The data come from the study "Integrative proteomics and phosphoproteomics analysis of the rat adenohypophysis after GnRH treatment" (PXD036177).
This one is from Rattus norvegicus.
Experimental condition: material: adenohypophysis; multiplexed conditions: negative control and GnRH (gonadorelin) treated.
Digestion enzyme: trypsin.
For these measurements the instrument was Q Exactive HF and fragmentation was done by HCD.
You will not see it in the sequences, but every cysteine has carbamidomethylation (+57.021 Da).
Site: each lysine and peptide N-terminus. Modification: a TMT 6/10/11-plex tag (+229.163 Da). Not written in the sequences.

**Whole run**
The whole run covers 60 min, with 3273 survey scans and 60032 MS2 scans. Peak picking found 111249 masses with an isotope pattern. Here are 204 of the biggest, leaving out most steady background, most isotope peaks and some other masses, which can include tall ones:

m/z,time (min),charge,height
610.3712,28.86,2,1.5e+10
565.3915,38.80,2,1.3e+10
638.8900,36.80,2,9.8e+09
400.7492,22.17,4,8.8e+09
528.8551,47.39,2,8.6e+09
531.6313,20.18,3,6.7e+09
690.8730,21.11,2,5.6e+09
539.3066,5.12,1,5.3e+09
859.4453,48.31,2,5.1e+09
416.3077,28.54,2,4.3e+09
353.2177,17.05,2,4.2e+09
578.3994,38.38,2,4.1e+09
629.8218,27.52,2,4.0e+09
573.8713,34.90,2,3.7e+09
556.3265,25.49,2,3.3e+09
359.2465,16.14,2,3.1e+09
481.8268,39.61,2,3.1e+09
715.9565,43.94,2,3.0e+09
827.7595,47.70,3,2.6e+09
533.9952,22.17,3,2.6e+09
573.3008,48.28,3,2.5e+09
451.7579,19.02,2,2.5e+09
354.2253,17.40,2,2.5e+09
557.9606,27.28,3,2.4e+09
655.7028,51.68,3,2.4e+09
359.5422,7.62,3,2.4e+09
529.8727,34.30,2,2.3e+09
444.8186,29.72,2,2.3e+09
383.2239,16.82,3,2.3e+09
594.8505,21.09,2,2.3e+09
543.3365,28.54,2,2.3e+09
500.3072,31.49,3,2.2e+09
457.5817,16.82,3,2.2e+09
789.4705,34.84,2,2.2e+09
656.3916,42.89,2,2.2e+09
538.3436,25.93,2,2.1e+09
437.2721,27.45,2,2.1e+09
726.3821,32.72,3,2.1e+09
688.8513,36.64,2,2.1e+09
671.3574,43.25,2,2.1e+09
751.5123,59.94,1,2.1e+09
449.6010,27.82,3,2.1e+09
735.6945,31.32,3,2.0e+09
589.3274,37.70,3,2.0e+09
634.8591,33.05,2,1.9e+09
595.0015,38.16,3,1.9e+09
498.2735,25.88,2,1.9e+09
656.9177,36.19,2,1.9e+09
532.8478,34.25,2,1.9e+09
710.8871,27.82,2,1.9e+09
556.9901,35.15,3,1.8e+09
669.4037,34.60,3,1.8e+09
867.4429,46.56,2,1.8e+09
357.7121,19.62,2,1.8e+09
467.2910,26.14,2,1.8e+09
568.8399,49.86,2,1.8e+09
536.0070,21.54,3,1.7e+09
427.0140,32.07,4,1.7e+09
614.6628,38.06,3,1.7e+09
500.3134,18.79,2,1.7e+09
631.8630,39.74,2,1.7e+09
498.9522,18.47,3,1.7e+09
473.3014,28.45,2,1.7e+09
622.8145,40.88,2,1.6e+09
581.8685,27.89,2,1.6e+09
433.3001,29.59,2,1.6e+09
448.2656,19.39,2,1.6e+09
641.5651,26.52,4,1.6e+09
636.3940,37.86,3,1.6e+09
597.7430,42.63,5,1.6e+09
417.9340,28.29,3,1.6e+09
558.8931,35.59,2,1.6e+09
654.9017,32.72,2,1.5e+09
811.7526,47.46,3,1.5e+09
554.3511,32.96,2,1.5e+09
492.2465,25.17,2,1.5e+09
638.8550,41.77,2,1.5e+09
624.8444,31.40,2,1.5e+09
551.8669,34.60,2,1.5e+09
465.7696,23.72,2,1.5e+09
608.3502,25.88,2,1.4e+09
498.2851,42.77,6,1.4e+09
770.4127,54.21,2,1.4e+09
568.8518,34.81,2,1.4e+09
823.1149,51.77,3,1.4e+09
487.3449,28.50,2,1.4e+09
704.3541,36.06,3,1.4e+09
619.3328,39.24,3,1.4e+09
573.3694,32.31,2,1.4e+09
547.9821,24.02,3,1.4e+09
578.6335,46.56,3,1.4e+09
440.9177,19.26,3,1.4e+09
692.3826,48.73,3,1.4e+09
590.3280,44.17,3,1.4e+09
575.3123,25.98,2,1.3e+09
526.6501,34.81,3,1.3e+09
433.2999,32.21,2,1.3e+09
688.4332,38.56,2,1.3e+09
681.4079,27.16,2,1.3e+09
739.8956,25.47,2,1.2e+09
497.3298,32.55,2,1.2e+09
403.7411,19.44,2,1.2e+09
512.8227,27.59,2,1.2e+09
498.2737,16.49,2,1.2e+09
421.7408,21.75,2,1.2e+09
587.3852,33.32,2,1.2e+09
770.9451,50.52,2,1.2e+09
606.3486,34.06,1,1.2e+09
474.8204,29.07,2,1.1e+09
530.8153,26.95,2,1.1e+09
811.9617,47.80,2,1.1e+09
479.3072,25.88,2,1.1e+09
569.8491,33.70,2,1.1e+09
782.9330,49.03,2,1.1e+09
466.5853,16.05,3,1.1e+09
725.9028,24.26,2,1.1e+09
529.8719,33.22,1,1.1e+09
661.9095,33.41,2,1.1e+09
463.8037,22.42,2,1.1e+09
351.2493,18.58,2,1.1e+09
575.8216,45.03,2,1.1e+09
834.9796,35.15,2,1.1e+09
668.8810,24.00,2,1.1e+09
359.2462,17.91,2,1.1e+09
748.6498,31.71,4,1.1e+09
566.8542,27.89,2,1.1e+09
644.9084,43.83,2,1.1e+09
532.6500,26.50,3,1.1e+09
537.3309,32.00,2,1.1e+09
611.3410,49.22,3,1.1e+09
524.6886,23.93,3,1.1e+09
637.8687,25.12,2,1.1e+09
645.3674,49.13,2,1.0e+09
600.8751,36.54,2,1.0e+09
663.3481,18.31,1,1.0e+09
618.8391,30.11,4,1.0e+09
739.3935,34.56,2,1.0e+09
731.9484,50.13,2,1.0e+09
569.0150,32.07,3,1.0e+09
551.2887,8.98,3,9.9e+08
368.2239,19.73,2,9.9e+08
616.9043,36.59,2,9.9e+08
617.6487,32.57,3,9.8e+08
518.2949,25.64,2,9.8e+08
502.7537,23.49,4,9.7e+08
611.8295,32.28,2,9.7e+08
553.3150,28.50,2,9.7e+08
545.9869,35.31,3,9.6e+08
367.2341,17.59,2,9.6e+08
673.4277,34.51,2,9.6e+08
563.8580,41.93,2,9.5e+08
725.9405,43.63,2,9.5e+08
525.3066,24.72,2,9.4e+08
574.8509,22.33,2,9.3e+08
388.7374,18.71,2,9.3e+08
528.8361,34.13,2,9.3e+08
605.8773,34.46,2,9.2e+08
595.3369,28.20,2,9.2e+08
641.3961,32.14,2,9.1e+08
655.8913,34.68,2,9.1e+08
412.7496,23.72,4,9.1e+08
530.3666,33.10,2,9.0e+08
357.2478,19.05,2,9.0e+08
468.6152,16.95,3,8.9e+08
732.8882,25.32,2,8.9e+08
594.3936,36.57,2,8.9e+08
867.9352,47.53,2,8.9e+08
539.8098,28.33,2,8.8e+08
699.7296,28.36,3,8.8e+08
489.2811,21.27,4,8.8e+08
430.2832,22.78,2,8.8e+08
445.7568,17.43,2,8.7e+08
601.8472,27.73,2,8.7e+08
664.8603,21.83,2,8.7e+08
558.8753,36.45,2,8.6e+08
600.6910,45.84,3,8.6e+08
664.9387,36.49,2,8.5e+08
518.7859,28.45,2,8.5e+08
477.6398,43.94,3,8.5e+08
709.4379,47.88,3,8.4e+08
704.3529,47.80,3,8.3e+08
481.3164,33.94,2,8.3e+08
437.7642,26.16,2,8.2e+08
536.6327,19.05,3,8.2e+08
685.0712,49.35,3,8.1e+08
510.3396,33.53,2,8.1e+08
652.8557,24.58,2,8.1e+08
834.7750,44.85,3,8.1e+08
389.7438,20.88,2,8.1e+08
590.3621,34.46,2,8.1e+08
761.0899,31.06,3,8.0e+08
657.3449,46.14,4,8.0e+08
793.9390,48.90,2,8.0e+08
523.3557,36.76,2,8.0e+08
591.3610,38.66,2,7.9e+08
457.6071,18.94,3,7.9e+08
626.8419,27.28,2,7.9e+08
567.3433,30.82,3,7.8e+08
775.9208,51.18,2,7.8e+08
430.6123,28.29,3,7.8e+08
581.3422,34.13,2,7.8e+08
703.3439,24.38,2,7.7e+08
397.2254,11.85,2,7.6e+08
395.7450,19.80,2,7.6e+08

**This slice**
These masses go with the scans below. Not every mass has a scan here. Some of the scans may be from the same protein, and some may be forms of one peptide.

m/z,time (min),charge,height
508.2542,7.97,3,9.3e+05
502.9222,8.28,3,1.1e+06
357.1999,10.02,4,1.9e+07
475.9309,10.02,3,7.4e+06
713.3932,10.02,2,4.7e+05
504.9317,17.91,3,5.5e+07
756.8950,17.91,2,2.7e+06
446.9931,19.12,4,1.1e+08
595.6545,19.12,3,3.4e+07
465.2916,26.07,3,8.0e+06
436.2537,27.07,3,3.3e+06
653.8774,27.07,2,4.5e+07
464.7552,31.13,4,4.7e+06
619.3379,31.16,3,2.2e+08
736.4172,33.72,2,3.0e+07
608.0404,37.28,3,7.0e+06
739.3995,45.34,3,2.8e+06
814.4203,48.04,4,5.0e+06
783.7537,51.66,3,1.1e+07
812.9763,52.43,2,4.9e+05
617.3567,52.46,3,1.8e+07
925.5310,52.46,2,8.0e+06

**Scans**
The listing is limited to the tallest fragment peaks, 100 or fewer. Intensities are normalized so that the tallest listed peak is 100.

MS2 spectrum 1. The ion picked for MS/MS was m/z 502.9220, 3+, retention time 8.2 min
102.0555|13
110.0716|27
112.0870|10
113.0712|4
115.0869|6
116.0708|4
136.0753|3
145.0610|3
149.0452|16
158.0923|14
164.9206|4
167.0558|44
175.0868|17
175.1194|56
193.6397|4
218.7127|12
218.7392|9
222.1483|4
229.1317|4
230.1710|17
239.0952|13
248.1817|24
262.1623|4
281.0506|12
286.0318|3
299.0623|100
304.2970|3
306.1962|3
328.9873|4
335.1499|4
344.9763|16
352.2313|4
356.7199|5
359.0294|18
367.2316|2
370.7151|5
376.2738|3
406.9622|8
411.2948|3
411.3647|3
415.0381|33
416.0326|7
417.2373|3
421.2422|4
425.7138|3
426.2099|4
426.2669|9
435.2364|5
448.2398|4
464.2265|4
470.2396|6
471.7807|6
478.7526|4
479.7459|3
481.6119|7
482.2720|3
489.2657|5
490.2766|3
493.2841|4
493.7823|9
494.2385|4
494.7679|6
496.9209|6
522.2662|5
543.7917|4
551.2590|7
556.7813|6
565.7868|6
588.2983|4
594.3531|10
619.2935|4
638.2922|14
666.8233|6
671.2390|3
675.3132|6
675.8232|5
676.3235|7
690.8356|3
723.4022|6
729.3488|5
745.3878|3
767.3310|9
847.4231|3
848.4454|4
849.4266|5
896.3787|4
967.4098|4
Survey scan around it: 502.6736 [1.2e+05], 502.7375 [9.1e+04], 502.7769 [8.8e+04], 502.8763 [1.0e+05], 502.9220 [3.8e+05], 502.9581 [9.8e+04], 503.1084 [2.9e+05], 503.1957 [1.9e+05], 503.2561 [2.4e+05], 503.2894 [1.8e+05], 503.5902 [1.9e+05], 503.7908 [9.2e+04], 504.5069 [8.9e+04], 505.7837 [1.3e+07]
Shortlist:
1) RGPAEESSSW[Oxidation]R - 90%
Protein: Eukaryotic translation initiation factor 3 subunit A (Eif3a, Q1JU68)
Peak annotations: 175.1194 is y1; 464.2265 is y3; 551.2590 is y4; 638.2922 is y5; 767.3310 is y6; 896.3787 is y7; 967.4098 is y8; 193.6397 is b1^2; 222.1483 is b2^2; 306.1962 is b4^2; 370.7151 is b5^2; 435.2364 is b6^2; 478.7526 is b7^2; 522.2662 is b8^2; 565.7868 is b9^2; 666.8233 is b10^2; 158.0923 is y1-17; 426.2669 is b2-17; 262.1623 is b3-17^2; 594.3531 is b4-17; 723.4022 is b5-17; 470.2396 is b7-17^2; 556.7813 is b9-18^2; 496.9209 is precursor-18^3; 102.0555 is immonium E; 112.0870 is immonium R-17; 230.1710 is cleaved tag

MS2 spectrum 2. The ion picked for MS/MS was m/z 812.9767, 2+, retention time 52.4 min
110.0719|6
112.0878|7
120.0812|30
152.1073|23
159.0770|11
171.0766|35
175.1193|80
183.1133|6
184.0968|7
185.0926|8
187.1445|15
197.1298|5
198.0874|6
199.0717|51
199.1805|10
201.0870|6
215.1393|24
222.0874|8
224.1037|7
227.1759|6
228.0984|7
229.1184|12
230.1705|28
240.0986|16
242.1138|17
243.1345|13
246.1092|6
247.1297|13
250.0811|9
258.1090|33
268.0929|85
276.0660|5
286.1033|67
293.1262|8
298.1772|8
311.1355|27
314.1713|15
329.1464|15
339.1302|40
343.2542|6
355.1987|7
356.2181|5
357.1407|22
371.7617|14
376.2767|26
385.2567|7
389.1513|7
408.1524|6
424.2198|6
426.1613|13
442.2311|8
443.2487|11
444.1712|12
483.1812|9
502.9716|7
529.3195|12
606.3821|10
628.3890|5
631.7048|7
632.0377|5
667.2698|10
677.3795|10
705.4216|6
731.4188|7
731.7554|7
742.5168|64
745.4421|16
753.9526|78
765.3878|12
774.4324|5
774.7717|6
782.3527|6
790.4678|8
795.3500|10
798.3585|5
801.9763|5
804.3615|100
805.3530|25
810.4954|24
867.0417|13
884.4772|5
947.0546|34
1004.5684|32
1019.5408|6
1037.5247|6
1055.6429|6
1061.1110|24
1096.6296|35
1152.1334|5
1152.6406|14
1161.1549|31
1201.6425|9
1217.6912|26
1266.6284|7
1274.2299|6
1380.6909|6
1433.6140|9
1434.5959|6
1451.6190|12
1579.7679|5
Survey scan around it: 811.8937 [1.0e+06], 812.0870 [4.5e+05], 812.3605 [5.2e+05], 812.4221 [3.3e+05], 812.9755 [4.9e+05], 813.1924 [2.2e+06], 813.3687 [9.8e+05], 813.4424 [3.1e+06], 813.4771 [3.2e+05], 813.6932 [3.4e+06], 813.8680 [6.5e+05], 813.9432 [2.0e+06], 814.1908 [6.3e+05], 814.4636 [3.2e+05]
Shortlist: not identified

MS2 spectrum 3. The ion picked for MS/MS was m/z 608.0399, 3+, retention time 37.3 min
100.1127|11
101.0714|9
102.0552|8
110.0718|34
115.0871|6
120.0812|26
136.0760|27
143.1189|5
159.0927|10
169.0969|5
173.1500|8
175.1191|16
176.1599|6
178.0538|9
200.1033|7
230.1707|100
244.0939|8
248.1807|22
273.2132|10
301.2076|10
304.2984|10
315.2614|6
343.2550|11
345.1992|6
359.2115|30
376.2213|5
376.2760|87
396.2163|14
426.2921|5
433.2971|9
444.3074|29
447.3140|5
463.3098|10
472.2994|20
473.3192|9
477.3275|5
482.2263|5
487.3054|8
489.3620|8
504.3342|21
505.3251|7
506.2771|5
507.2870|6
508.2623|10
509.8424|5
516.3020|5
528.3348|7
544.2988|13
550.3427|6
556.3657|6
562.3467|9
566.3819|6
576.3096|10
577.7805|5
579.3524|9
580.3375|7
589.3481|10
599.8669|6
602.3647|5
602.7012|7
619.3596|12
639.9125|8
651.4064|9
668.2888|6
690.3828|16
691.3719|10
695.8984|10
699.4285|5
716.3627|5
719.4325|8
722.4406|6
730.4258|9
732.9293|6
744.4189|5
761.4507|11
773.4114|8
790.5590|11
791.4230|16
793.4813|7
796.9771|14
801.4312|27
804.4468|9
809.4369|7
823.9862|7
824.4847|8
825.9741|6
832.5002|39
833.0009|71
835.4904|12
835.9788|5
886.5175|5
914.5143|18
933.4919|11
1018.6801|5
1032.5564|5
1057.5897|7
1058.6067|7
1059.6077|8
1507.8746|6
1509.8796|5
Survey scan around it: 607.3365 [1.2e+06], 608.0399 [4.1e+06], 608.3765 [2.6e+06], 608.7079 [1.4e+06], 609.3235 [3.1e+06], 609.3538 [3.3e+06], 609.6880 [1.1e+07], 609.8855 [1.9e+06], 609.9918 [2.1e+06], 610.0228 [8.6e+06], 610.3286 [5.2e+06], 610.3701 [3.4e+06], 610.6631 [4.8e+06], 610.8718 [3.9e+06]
Shortlist:
1) ANEFLEVGKK - 99%
Protein: Eukaryotic translation initiation factor 3 subunit A (Eif3a, Q1JU68)
Peak annotations: 376.2760 is y1; 790.5590 is y3; 1018.6801 is y5; 509.8424 is y5^2; 566.3819 is y6^2; 639.9125 is y7^2; 761.4507 is y9^2; 301.2076 is b1; 544.2988 is b3; 691.3719 is b4; 804.4468 is b5; 933.4919 is b6; 1032.5564 is b7; 273.2132 is a1; 516.3020 is a3; 602.3647 is precursor-17^3; 102.0552 is immonium E; 120.0812 is immonium F; 230.1707 is cleaved tag; 602.7012 is precursor-17^3 13C

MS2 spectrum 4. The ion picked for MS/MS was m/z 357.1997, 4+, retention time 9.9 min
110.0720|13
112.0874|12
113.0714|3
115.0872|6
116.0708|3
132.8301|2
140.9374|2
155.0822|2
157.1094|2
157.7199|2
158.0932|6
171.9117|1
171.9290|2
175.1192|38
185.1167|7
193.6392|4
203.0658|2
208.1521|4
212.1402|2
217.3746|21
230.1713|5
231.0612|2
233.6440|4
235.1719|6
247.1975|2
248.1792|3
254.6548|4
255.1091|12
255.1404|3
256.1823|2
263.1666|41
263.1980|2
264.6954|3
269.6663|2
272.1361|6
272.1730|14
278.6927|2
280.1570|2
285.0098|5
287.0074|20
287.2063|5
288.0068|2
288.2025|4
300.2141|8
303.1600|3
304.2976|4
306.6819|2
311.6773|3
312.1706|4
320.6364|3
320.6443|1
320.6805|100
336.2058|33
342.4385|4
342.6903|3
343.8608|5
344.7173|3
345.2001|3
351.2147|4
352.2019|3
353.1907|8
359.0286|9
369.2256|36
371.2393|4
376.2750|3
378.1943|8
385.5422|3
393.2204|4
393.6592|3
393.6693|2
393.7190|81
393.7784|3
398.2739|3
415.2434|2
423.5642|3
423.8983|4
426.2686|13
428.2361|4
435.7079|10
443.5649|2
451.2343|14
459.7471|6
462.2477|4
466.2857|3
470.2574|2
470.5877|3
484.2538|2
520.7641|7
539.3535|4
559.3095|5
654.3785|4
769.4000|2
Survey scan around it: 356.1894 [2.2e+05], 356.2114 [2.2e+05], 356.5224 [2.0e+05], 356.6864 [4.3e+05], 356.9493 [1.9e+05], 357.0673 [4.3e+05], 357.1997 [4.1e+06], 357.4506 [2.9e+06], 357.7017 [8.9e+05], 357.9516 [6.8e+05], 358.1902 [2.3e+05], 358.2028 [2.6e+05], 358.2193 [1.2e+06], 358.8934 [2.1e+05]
Shortlist:
1) RGLDDDRPPR - 99%
Protein: Eukaryotic translation initiation factor 3 subunit A (Eif3a, Q1JU68)
Peak annotations: 175.1192 is y1; 272.1730 is y2; 369.2256 is y3; 185.1167 is y3^2; 263.1666 is y4^2; 320.6805 is y5^2; 378.1943 is y6^2; 435.7079 is y7^2; 520.7641 is y9^2; 193.6392 is b1^2; 278.6927 is b3^2; 336.2058 is b4^2; 393.7190 is b5^2; 451.2343 is b6^2; 353.1907 is b7^3; 385.5422 is b8^3; 157.1094 is y1-18; 158.0932 is y1-17; 351.2147 is y3-18; 352.2019 is y3-17; 254.6548 is y4-17^2; 311.6773 is y5-18^2; 312.1706 is y5-17^2; 426.2686 is b2-17; 539.3535 is b3-17; 654.3785 is b4-17; 769.4000 is b5-17; 203.0658 is int(DD-28); 231.0612 is int(DD); 272.1361 is int(DR); 112.0874 is immonium R-17; 230.1713 is cleaved tag

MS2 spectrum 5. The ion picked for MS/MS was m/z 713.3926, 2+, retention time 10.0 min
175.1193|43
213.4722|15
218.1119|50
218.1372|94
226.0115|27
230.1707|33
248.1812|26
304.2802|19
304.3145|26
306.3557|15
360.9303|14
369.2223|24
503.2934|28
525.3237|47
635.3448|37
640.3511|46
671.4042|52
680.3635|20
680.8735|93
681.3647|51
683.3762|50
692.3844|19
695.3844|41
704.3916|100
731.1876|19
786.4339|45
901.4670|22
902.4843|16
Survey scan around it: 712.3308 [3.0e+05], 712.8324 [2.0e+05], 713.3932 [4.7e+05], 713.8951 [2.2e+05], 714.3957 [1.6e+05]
Shortlist:
1) RGLDDDRPPR - 99%
Protein: Eukaryotic translation initiation factor 3 subunit A (Eif3a, Q1JU68)
Peak annotations: 175.1193 is y1; 369.2223 is y3; 525.3237 is y4; 640.3511 is y5; 671.4042 is b4; 786.4339 is b5; 901.4670 is b6; 704.3916 is precursor-18^2; 230.1707 is cleaved tag

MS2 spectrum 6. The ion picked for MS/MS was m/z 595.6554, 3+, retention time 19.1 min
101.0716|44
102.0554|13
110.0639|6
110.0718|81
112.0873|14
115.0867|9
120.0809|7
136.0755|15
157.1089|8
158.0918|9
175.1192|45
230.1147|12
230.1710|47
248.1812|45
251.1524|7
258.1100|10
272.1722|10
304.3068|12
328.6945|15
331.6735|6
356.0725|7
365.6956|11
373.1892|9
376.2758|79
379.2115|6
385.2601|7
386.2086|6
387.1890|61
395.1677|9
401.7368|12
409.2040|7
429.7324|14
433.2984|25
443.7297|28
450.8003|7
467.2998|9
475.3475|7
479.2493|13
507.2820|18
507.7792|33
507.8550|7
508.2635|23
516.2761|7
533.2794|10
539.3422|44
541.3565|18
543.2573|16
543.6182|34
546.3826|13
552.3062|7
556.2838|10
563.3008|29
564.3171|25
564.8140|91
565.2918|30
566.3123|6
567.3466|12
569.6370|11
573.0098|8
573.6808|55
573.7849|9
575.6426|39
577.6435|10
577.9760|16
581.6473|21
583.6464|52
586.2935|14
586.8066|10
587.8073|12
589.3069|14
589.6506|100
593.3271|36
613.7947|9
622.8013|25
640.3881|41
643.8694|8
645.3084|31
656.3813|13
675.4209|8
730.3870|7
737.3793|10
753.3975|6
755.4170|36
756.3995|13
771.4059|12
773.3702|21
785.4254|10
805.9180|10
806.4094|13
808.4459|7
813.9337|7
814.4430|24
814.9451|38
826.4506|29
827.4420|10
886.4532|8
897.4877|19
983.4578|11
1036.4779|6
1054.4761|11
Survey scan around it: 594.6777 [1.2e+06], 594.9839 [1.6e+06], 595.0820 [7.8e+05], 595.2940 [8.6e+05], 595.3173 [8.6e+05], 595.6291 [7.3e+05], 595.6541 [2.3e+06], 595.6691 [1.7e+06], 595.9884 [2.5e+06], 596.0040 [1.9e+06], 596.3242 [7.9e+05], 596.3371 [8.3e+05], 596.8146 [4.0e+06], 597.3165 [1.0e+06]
Shortlist:
1) ESSLRPDDDRIPR - 99%
Protein: Eukaryotic translation initiation factor 3 subunit A (Eif3a, Q1JU68)
Peak annotations: 175.1192 is y1; 272.1722 is y2; 385.2601 is y3; 541.3565 is y4; 656.3813 is y5; 328.6945 is y5^2; 771.4059 is y6; 386.2086 is y6^2; 886.4532 is y7; 443.7297 is y7^2; 533.2794 is b3; 401.7368 is b5^2; 507.7792 is b7^2; 565.2918 is b8^2; 622.8013 is b9^2; 805.9180 is b12^2; 157.1089 is y1-18; 158.0918 is y1-17; 753.3975 is y6-18; 785.4254 is b5-17; 556.2838 is b8-18^2; 613.7947 is b9-18^2; 589.6506 is precursor-18^3; 102.0554 is immonium E; 112.0873 is immonium R-17; 230.1710 is cleaved tag

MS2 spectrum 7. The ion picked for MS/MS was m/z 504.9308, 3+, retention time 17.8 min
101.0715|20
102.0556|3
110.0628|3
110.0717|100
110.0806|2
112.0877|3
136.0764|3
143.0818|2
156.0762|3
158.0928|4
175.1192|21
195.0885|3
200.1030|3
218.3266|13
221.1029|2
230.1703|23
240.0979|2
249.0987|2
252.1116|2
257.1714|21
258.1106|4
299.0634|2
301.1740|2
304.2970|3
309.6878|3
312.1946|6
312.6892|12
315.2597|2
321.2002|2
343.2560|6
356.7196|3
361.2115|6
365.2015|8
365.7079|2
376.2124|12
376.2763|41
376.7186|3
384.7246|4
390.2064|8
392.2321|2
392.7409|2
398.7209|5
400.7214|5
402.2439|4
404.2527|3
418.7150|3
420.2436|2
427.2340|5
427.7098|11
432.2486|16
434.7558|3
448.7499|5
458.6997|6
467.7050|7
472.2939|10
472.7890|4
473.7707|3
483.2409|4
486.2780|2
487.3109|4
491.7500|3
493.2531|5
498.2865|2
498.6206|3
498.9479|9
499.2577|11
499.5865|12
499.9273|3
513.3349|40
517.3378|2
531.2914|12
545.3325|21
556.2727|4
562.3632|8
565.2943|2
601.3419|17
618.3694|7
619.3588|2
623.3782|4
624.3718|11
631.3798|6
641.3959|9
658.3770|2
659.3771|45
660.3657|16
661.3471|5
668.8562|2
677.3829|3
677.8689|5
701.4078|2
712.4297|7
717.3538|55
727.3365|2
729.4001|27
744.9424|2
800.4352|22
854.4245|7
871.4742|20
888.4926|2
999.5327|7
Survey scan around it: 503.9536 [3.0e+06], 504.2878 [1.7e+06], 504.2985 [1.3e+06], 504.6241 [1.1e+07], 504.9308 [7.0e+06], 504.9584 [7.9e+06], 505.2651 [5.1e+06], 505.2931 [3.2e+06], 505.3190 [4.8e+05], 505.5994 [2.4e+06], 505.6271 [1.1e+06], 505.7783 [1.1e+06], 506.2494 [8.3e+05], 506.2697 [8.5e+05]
Shortlist:
1) MALNHGEEQVR - 99%
Protein: Phosphoglycerate mutase (Bpgm, Q7TP58)
Peak annotations: 175.1192 is y1; 402.2439 is y3; 531.2914 is y4; 717.3538 is y6; 427.7098 is y7^2; 361.2115 is b1; 432.2486 is b2; 545.3325 is b3; 659.3771 is b4; 398.7209 is b5^2; 427.2340 is b6^2; 491.7500 is b7^2; 556.2727 is b8^2; 158.0928 is y1-17; 390.2064 is b5-17^2; 418.7150 is b6-17^2; 483.2409 is b7-17^2; 404.2527 is a2; 517.3378 is a3; 631.3798 is a4; 499.2577 is precursor-17^3; 101.0715 is immonium Q; 102.0556 is immonium E; 110.0717 is immonium H; 112.0877 is immonium R-17; 230.1703 is cleaved tag
Looks chimeric with: LEEQAAQHK (3+, m/z 504.62): 376.2763 is y1; 472.2939 is b2; 513.3349 is y2; 601.3419 is b3; 641.3959 is y3; 712.4297 is y4; 729.4001 is b4; 800.4352 is b5; 871.4742 is b6; 999.5327 is b7

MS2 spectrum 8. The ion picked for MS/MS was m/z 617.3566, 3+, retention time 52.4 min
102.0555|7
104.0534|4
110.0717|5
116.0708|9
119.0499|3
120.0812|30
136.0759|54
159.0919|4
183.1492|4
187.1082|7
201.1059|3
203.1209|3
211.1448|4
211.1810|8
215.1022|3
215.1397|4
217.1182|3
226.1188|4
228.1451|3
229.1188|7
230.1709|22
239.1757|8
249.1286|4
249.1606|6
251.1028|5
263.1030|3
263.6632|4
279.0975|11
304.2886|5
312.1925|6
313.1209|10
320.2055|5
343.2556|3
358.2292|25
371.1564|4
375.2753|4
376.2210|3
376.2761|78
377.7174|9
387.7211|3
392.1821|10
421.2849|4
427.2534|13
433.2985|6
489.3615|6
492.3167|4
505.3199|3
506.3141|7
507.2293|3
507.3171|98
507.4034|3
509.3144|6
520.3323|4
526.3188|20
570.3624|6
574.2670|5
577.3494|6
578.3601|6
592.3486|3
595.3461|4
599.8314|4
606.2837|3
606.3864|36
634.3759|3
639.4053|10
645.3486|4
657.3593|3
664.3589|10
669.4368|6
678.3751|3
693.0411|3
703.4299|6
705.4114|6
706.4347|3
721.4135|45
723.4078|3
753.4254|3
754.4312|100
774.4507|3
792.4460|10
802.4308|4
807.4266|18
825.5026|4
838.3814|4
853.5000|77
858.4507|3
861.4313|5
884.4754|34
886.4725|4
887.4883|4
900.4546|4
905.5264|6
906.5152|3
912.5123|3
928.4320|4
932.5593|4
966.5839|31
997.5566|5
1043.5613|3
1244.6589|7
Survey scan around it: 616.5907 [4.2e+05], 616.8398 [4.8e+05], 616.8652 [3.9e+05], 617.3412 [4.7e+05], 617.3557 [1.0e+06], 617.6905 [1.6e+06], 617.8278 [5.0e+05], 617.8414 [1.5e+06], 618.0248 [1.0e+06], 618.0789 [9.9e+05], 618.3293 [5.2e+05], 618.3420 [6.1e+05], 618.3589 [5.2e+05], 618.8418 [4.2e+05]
Shortlist:
1) QPALDVLYDVMK - 99%
Protein: Eukaryotic translation initiation factor 3 subunit A (Eif3a, Q1JU68)
Peak annotations: 376.2761 is y1; 507.3171 is y2; 606.3864 is y3; 721.4135 is y4; 884.4754 is y5; 997.5566 is y6; 358.2292 is b1; 526.3188 is b3; 639.4053 is b4; 754.4312 is b5; 853.5000 is b6; 966.5839 is b7; 825.5026 is a6; 187.1082 is int(DV-28); 215.1022 is int(DV); 229.1188 is int(LD); 251.1028 is int(YD-28); 279.0975 is int(YD); 376.2210 is int(VLY); 392.1821 is int(LYD); 104.0534 is immonium M; 136.0759 is immonium Y; 230.1709 is cleaved tag

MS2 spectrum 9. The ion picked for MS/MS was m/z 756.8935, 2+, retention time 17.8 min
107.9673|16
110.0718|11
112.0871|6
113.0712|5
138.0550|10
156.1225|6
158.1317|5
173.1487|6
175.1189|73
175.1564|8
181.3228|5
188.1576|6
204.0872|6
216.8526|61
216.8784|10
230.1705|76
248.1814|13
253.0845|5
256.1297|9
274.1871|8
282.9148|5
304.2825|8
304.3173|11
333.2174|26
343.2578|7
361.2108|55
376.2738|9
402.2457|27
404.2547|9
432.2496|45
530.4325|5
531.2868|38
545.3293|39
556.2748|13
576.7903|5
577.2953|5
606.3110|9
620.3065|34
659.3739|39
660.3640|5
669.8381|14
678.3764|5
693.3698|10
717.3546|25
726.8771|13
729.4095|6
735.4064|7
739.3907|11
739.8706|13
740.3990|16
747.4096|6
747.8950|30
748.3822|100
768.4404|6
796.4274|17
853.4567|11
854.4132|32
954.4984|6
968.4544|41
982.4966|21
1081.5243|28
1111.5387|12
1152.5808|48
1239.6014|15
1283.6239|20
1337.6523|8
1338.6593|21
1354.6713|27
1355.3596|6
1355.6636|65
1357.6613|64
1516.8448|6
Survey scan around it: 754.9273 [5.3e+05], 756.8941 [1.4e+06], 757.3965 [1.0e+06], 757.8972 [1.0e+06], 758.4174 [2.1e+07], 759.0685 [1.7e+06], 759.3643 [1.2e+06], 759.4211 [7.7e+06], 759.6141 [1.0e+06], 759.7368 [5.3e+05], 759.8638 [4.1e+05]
The same neutral mass as scan 7, in a different charge state and at about the same time. Shared peaks include that scan's b2, b3, b4, b8^2, y1, y3, y4 and y6.
Shortlist:
1) MALNHGEEQVR - 99%
Protein: Phosphoglycerate mutase (Bpgm, Q7TP58)
Peak annotations: 175.1189 is y1; 274.1871 is y2; 402.2457 is y3; 531.2868 is y4; 717.3546 is y6; 854.4132 is y7; 968.4544 is y8; 1081.5243 is y9; 1152.5808 is y10; 576.7903 is y10^2; 361.2108 is b1; 432.2496 is b2; 545.3293 is b3; 659.3739 is b4; 796.4274 is b5; 853.4567 is b6; 982.4966 is b7; 1111.5387 is b8; 556.2748 is b8^2; 1239.6014 is b9; 620.3065 is b9^2; 1338.6593 is b10; 669.8381 is b10^2; 333.2174 is a1; 404.2547 is a2; 768.4404 is a5; 954.4984 is a7; 747.8950 is precursor-18^2; 748.3822 is precursor-17^2; 110.0718 is immonium H; 112.0871 is immonium R-17; 230.1705 is cleaved tag; 577.2953 is y10^2 13C

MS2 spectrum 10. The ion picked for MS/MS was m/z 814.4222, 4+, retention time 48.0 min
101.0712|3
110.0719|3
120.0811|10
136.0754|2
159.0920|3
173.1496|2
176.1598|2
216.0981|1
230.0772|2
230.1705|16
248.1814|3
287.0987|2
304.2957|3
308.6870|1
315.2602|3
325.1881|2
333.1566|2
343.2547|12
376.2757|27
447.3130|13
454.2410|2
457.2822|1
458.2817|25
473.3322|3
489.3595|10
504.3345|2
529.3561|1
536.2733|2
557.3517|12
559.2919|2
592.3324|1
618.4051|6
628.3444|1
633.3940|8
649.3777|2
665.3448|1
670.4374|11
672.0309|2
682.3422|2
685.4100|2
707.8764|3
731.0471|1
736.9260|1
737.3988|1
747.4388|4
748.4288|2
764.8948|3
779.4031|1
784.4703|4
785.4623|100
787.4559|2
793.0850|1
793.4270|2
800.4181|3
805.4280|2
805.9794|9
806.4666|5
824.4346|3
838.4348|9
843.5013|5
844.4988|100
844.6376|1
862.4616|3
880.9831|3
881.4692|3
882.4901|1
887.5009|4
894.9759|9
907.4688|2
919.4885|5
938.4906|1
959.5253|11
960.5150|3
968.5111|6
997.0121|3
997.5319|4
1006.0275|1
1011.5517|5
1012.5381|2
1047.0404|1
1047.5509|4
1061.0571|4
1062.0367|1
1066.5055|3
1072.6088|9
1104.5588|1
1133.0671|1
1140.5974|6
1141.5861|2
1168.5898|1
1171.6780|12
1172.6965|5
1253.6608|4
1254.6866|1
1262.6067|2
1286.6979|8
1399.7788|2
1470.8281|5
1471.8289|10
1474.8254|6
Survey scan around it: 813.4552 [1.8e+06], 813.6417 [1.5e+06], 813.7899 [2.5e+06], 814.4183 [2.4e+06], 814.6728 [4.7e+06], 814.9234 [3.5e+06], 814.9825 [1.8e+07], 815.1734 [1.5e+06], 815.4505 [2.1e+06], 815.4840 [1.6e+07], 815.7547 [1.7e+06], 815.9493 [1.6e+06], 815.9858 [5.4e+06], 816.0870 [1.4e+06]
Shortlist:
1) SGAFGHLFRPDNFIFGQSGAGN[Deamidated]NWAK - 85%
2) SGAFGHLFRPDNFIFGQSGAGNN[Deamidated]WAK - 15%
The fragments leave the site open.
Protein: Tubulin beta-3 chain (Tubb3, Q4QRB4)
Peak annotations under the best match: 376.2757 is y1; 447.3130 is y2; 633.3940 is y3; 747.4388 is y4; 862.4616 is y5; 919.4885 is y6; 1047.5509 is y8; 592.3324 is b4; 707.8764 is b11^2; 764.8948 is b12^2; 838.4348 is b13^2; 559.2919 is b13^3; 894.9759 is b14^2; 968.5111 is b15^2; 997.0121 is b16^2; 1061.0571 is b17^2; 1104.5588 is b18^2; 1133.0671 is b19^2; 1168.5898 is b20^2; 779.4031 is b20^3; 308.6870 is y3-17^2; 881.4692 is b7-18; 216.0981 is int(SGA); 287.0987 is int(GN[Deamidated]N); 333.1566 is int(FGQ); 101.0712 is immonium Q; 110.0719 is immonium H; 120.0811 is immonium F; 159.0920 is immonium W; 230.1705 is cleaved tag

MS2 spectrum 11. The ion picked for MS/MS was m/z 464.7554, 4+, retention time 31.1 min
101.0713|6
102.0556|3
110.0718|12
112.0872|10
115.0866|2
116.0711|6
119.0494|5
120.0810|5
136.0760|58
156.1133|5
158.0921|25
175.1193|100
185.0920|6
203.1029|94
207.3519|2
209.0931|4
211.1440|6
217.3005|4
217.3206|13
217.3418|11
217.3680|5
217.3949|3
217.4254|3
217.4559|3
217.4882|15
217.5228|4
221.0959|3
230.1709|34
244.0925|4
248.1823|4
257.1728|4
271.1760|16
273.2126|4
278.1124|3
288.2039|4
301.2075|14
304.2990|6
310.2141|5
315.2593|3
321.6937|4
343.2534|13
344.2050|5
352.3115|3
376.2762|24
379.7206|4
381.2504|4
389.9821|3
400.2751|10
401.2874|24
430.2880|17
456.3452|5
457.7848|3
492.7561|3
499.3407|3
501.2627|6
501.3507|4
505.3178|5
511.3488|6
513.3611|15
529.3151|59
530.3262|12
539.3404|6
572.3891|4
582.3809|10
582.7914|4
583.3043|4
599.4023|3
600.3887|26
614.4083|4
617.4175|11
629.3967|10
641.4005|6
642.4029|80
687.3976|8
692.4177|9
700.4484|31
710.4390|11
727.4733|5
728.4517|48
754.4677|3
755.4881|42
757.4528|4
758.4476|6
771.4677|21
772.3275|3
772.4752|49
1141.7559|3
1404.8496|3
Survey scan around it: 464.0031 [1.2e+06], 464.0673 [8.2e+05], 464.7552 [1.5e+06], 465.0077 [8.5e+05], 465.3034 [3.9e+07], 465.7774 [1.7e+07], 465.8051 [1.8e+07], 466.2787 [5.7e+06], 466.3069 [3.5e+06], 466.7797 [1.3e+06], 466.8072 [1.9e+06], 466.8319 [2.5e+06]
Shortlist:
1) ISVYYNEASSHK - 99%
Protein: Tubulin beta-3 chain (Tubb3, Q4QRB4)
Peak annotations: 376.2762 is y1; 257.1728 is y2^2; 687.3976 is y4; 344.2050 is y4^2; 758.4476 is y5; 379.7206 is y5^2; 501.2627 is y7^2; 582.7914 is y8^2; 343.2534 is b1; 430.2880 is b2; 692.4177 is b4; 492.7561 is y7-17^2; 511.3488 is b3-18; 315.2593 is a1; 501.3507 is a3; 102.0556 is immonium E; 110.0718 is immonium H; 136.0760 is immonium Y; 230.1709 is cleaved tag

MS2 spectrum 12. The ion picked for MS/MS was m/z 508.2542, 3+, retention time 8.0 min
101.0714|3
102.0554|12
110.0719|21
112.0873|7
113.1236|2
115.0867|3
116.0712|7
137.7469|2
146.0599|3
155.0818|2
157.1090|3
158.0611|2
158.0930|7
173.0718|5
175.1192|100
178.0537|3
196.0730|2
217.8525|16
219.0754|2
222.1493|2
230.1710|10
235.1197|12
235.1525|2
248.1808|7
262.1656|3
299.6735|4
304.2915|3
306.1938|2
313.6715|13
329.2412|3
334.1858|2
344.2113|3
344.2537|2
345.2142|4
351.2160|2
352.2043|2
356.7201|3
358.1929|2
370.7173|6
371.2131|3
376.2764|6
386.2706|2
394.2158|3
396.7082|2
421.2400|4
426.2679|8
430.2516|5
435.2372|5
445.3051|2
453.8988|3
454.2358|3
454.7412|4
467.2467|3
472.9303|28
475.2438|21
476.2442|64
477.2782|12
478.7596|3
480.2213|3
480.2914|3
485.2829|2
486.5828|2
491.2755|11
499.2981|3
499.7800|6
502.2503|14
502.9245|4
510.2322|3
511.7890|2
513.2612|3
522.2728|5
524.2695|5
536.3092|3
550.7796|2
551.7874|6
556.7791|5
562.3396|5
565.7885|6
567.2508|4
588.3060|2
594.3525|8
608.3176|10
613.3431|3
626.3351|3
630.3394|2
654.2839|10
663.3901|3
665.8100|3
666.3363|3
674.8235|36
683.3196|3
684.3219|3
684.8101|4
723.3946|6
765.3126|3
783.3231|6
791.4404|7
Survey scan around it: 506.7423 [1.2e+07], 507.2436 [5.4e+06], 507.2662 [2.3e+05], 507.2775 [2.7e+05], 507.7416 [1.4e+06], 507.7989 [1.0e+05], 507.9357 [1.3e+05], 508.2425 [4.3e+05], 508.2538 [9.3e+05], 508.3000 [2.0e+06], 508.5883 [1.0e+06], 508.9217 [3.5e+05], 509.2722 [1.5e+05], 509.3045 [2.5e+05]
Against scan 1, the neutral mass is about 16.00 Da heavier. The peaks in common include that scan's b2^2, b4^2, b5^2, b6^2, b7^2, b8^2, b9^2 and y1. Shifted by that mass, divided by the ion's charge: scan 1's b10^2 to 674.8235, y3 to 480.2213, y4 to 567.2508, y5 to 654.2839, y6 to 783.3231.
Shortlist:
1) RGPAEESSSW[Dioxidation]R - 90%
Protein: Eukaryotic translation initiation factor 3 subunit A (Eif3a, Q1JU68)
Peak annotations: 175.1192 is y1; 480.2213 is y3; 567.2508 is y4; 654.2839 is y5; 783.3231 is y6; 386.2706 is b1; 222.1493 is b2^2; 306.1938 is b4^2; 370.7173 is b5^2; 435.2372 is b6^2; 478.7596 is b7^2; 522.2728 is b8^2; 565.7885 is b9^2; 674.8235 is b10^2; 157.1090 is y1-18; 158.0930 is y1-17; 765.3126 is y6-18; 426.2679 is b2-17; 262.1656 is b3-17^2; 594.3525 is b4-17; 723.3946 is b5-17; 513.2612 is b8-18^2; 556.7791 is b9-18^2; 665.8100 is b10-18^2; 502.2503 is precursor-18^3; 102.0554 is immonium E; 112.0873 is immonium R-17; 230.1710 is cleaved tag

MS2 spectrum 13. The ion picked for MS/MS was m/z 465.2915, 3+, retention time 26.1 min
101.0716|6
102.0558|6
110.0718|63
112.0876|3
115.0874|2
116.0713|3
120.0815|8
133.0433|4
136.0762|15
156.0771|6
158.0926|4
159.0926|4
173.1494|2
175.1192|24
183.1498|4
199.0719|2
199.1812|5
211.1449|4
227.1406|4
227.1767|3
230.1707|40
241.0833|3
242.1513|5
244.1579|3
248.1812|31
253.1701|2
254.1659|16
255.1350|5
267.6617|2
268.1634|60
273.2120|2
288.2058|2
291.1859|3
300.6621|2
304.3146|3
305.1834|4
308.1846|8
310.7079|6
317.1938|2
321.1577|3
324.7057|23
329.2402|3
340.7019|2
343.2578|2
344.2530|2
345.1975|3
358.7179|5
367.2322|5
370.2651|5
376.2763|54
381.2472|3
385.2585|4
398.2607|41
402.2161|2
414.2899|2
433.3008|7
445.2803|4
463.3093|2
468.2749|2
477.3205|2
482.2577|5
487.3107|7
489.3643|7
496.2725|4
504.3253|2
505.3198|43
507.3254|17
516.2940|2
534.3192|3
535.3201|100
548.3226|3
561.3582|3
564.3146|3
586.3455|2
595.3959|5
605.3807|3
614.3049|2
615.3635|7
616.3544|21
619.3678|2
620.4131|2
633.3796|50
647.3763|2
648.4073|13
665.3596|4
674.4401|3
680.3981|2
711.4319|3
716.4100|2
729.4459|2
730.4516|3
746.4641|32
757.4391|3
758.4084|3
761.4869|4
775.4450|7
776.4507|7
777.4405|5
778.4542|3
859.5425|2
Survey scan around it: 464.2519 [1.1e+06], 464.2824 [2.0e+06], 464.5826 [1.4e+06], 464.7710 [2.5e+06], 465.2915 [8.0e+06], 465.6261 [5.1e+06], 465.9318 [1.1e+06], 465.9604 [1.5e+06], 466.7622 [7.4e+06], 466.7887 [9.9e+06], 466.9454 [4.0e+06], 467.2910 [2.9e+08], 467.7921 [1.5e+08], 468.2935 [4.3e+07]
Shortlist:
1) PAHILQEK - 99%
Protein: Eukaryotic translation initiation factor 3 subunit A (Eif3a, Q1JU68)
Peak annotations: 376.2763 is y1; 505.3198 is y2; 633.3796 is y3; 317.1938 is y3^2; 746.4641 is y4; 859.5425 is y5; 534.3192 is y7^2; 398.2607 is b2; 535.3201 is b3; 268.1634 is b3^2; 648.4073 is b4; 324.7057 is b4^2; 761.4869 is b5; 381.2472 is b5^2; 445.2803 is b6^2; 487.3107 is y2-18; 244.1579 is y2-18^2; 615.3635 is y3-18; 616.3544 is y3-17; 308.1846 is y3-18^2; 370.2651 is a2; 507.3254 is a3; 620.4131 is a4; 199.1812 is int(IL-28); 227.1767 is int(IL); 242.1513 is int(LQ); 101.0716 is immonium Q; 102.0558 is immonium E; 110.0718 is immonium H; 230.1707 is cleaved tag

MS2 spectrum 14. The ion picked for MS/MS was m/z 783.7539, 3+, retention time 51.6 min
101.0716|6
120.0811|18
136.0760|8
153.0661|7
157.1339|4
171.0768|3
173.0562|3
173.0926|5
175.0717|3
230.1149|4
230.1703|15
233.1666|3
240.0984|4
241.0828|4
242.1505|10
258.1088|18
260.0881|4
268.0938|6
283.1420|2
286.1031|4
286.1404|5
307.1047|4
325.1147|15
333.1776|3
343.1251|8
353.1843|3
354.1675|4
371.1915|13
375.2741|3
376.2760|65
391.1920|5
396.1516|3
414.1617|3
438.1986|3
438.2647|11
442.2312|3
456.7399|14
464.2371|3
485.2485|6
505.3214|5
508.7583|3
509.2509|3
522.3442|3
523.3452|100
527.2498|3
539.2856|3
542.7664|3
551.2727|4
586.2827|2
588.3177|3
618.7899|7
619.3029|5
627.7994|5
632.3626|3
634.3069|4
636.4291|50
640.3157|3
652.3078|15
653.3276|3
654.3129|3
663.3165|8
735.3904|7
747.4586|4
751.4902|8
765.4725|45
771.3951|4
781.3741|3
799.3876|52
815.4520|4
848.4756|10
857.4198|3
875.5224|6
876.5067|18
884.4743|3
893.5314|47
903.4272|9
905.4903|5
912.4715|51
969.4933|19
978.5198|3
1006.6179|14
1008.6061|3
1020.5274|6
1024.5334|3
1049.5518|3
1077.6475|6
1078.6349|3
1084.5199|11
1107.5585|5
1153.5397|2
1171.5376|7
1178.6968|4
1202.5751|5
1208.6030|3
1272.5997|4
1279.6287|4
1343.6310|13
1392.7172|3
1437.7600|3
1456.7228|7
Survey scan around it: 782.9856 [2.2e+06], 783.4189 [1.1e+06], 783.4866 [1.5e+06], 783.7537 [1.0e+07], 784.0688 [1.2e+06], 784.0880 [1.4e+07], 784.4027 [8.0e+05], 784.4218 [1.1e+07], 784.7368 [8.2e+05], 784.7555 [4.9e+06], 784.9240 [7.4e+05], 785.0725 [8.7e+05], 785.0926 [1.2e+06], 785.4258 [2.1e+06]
Shortlist:
1) M[Oxidation]SSTFIGN[Deamidated]STAIQELFK - 99%
Protein: Tubulin beta-3 chain (Tubb3, Q4QRB4)
Peak annotations: 376.2760 is y1; 523.3452 is y2; 636.4291 is y3; 765.4725 is y4; 893.5314 is y5; 1006.6179 is y6; 1077.6475 is y7; 1178.6968 is y8; 464.2371 is b2; 551.2727 is b3; 799.3876 is b5; 912.4715 is b6; 969.4933 is b7; 1084.5199 is b8; 1272.5997 is b10; 1343.6310 is b11; 1456.7228 is b12; 747.4586 is y4-18; 875.5224 is y5-18; 876.5067 is y5-17; 438.2647 is y5-18^2; 978.5198 is y16-17^2; 588.3177 is b4-64; 634.3069 is b4-18; 735.3904 is b5-64; 781.3741 is b5-18; 848.4756 is b6-64; 905.4903 is b7-64; 1020.5274 is b8-64; 1107.5585 is b9-64; 1153.5397 is b9-18; 1208.6030 is b10-64; 1392.7172 is b12-64; 771.3951 is a5; 884.4743 is a6; 173.0562 is int(GN[Deamidated]); 173.0926 is int(TA); 175.0717 is int(SS); 230.1149 is int(QE-28); 240.0984 is int(QE-18); 242.1505 is int(IQ); 258.1088 is int(QE); 260.0881 is int(GN[Deamidated]S); 286.1404 is int(IGN[Deamidated]); 353.1843 is int(IQE-18); 371.1915 is int(IQE); 442.2312 is int(AIQE); 101.0716 is immonium Q; 120.0811 is immonium F; 230.1703 is cleaved tag

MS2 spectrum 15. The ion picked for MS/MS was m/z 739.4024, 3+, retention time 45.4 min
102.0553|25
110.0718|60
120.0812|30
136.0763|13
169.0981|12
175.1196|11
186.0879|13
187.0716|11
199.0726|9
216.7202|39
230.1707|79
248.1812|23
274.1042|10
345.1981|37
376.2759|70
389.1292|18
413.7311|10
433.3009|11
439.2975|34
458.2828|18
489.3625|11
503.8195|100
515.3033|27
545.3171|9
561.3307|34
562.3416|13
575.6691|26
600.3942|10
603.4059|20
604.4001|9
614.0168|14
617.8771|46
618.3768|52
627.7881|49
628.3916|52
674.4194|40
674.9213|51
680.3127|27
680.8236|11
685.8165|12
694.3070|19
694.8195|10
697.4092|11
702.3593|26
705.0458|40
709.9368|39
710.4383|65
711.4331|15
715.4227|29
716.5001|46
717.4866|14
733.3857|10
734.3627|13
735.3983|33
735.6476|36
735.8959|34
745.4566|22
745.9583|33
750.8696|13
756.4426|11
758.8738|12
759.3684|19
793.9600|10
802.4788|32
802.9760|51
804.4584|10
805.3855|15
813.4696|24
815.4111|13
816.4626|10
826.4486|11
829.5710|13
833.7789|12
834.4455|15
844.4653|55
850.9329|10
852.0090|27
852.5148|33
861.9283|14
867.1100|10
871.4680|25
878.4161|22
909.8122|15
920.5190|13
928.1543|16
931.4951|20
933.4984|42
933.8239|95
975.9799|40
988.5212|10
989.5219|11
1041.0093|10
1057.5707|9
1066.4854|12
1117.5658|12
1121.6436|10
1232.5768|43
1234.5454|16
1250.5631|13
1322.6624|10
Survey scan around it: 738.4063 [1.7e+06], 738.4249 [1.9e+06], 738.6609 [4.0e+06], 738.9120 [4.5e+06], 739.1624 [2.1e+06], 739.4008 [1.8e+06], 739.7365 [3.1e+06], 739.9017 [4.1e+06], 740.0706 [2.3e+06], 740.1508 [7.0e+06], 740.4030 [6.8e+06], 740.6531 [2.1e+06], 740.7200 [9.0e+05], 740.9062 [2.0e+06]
Shortlist:
1) TVDMSDMGPSHIINIK - 90%
Protein: Polymerase (RNA) III (DNA directed) polypeptide D (Polr3d, F7EKD9)
Peak annotations: 376.2759 is y1; 489.3625 is y2; 603.4059 is y3; 716.5001 is y4; 829.5710 is y5; 545.3171 is b3; 878.4161 is b6; 1066.4854 is b8; 1250.5631 is b10; 694.3070 is b11^2; 750.8696 is b12^2; 1232.5768 is b10-18; 733.3857 is precursor-18^3; 110.0718 is immonium H; 230.1707 is cleaved tag

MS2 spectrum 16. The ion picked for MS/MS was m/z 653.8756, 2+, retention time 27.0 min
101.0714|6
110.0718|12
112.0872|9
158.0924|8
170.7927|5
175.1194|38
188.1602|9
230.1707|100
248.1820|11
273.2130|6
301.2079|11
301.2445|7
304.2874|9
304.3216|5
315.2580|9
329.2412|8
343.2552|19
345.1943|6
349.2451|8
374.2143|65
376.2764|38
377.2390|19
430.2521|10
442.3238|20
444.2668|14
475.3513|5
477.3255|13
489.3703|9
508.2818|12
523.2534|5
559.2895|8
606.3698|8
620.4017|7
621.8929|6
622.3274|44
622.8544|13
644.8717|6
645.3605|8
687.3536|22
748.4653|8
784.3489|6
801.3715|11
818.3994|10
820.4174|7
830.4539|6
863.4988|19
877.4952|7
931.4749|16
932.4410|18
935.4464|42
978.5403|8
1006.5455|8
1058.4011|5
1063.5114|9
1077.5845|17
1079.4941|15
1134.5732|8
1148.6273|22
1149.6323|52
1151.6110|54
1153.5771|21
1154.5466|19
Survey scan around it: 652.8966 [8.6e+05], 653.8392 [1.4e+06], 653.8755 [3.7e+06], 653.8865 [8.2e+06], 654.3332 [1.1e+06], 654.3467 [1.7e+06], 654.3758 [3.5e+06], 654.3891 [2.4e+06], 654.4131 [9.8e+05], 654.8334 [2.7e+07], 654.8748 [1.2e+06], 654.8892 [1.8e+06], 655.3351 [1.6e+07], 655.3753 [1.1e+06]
Shortlist:
1) AEEQMLK - 99%
Protein: Eukaryotic translation initiation factor 3 subunit A (Eif3a, Q1JU68)
Peak annotations: 376.2764 is y1; 620.4017 is y3; 748.4653 is y4; 877.4952 is y5; 1006.5455 is y6; 301.2079 is b1; 430.2521 is b2; 559.2895 is b3; 687.3536 is b4; 818.3994 is b5; 931.4749 is b6; 801.3715 is b5-17; 273.2130 is a1; 644.8717 is precursor-18^2; 645.3605 is precursor-17^2; 101.0714 is immonium Q; 230.1707 is cleaved tag

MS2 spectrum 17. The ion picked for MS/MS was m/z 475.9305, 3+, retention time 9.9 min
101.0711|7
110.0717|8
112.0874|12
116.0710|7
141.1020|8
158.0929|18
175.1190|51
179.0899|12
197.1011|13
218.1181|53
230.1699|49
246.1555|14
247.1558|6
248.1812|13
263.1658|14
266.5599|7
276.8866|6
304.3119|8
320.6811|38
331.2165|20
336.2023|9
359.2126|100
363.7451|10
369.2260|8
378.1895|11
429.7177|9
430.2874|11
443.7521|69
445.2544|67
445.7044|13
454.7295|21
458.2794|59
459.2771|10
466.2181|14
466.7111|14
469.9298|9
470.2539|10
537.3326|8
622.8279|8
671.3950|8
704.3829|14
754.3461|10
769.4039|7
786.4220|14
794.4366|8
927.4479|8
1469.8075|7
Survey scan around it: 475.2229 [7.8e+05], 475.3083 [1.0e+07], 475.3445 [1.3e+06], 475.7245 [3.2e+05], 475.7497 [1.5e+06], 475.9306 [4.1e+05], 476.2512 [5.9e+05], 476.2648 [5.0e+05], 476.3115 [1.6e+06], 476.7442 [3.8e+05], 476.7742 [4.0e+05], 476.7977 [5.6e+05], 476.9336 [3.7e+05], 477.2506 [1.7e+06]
Same neutral mass as scan 4, in a different charge state and at about the same time. Shared peaks include scan 4's b4^2, y1, y3, y4^2, y5^2 and y6^2.
Shortlist:
1) RGLDDDRPPR - 98%
Protein: Eukaryotic translation initiation factor 3 subunit A (Eif3a, Q1JU68)
Peak annotations: 175.1190 is y1; 369.2260 is y3; 263.1658 is y4^2; 320.6811 is y5^2; 378.1895 is y6^2; 671.3950 is b4; 336.2023 is b4^2; 786.4220 is b5; 158.0929 is y1-17; 769.4039 is b5-17; 469.9298 is precursor-18^3; 470.2539 is precursor-17^3; 112.0874 is immonium R-17; 230.1699 is cleaved tag

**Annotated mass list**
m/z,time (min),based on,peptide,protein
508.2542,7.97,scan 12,RGPAEESSSW[Dioxidation]R,Eif3a
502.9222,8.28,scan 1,RGPAEESSSW[Oxidation]R,Eif3a
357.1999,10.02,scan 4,RGLDDDRPPR,Eif3a
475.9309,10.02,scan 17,RGLDDDRPPR,Eif3a
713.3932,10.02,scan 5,RGLDDDRPPR,Eif3a
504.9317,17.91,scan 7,MALNHGEEQVR,Bpgm
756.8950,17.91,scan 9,MALNHGEEQVR,Bpgm
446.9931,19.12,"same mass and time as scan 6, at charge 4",ESSLRPDDDRIPR,Eif3a
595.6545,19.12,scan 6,ESSLRPDDDRIPR,Eif3a
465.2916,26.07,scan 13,PAHILQEK,Eif3a
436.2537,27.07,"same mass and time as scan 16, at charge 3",AEEQMLK,Eif3a
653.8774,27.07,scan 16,AEEQMLK,Eif3a
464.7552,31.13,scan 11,ISVYYNEASSHK,Tubb3
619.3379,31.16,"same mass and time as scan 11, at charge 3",ISVYYNEASSHK,Tubb3
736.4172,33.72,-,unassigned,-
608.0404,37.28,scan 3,ANEFLEVGKK,Eif3a
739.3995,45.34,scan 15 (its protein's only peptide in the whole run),TVDMSDMGPSHIINIK,Polr3d (rests on one peptide)
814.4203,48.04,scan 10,SGAFGHLFRPDNFIFGQSGAGN[Deamidated]NWAK (site uncertain),Tubb3
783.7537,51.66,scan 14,M[Oxidation]SSTFIGN[Deamidated]STAIQELFK,Tubb3
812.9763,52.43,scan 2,unassigned,-
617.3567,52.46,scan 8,QPALDVLYDVMK,Eif3a
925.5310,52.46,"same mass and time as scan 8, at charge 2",QPALDVLYDVMK,Eif3a

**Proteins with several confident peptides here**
- Scans 1, 3, 4, 5, 6, 8, 12, 13, 16 and 17: 7 peptides of Eukaryotic translation initiation factor 3 subunit A (Eif3a, Q1JU68). These scans cover residues 15-36, 539-546, 818-824, 947-959, 1020-1029 and 1221-1231 of its 1354 residues.
- Scans 10, 11 and 14: 3 peptides of Tubulin beta-3 chain (Tubb3, Q4QRB4). These scans cover residues 47-58, 78-103 and 363-379 of its 450 residues.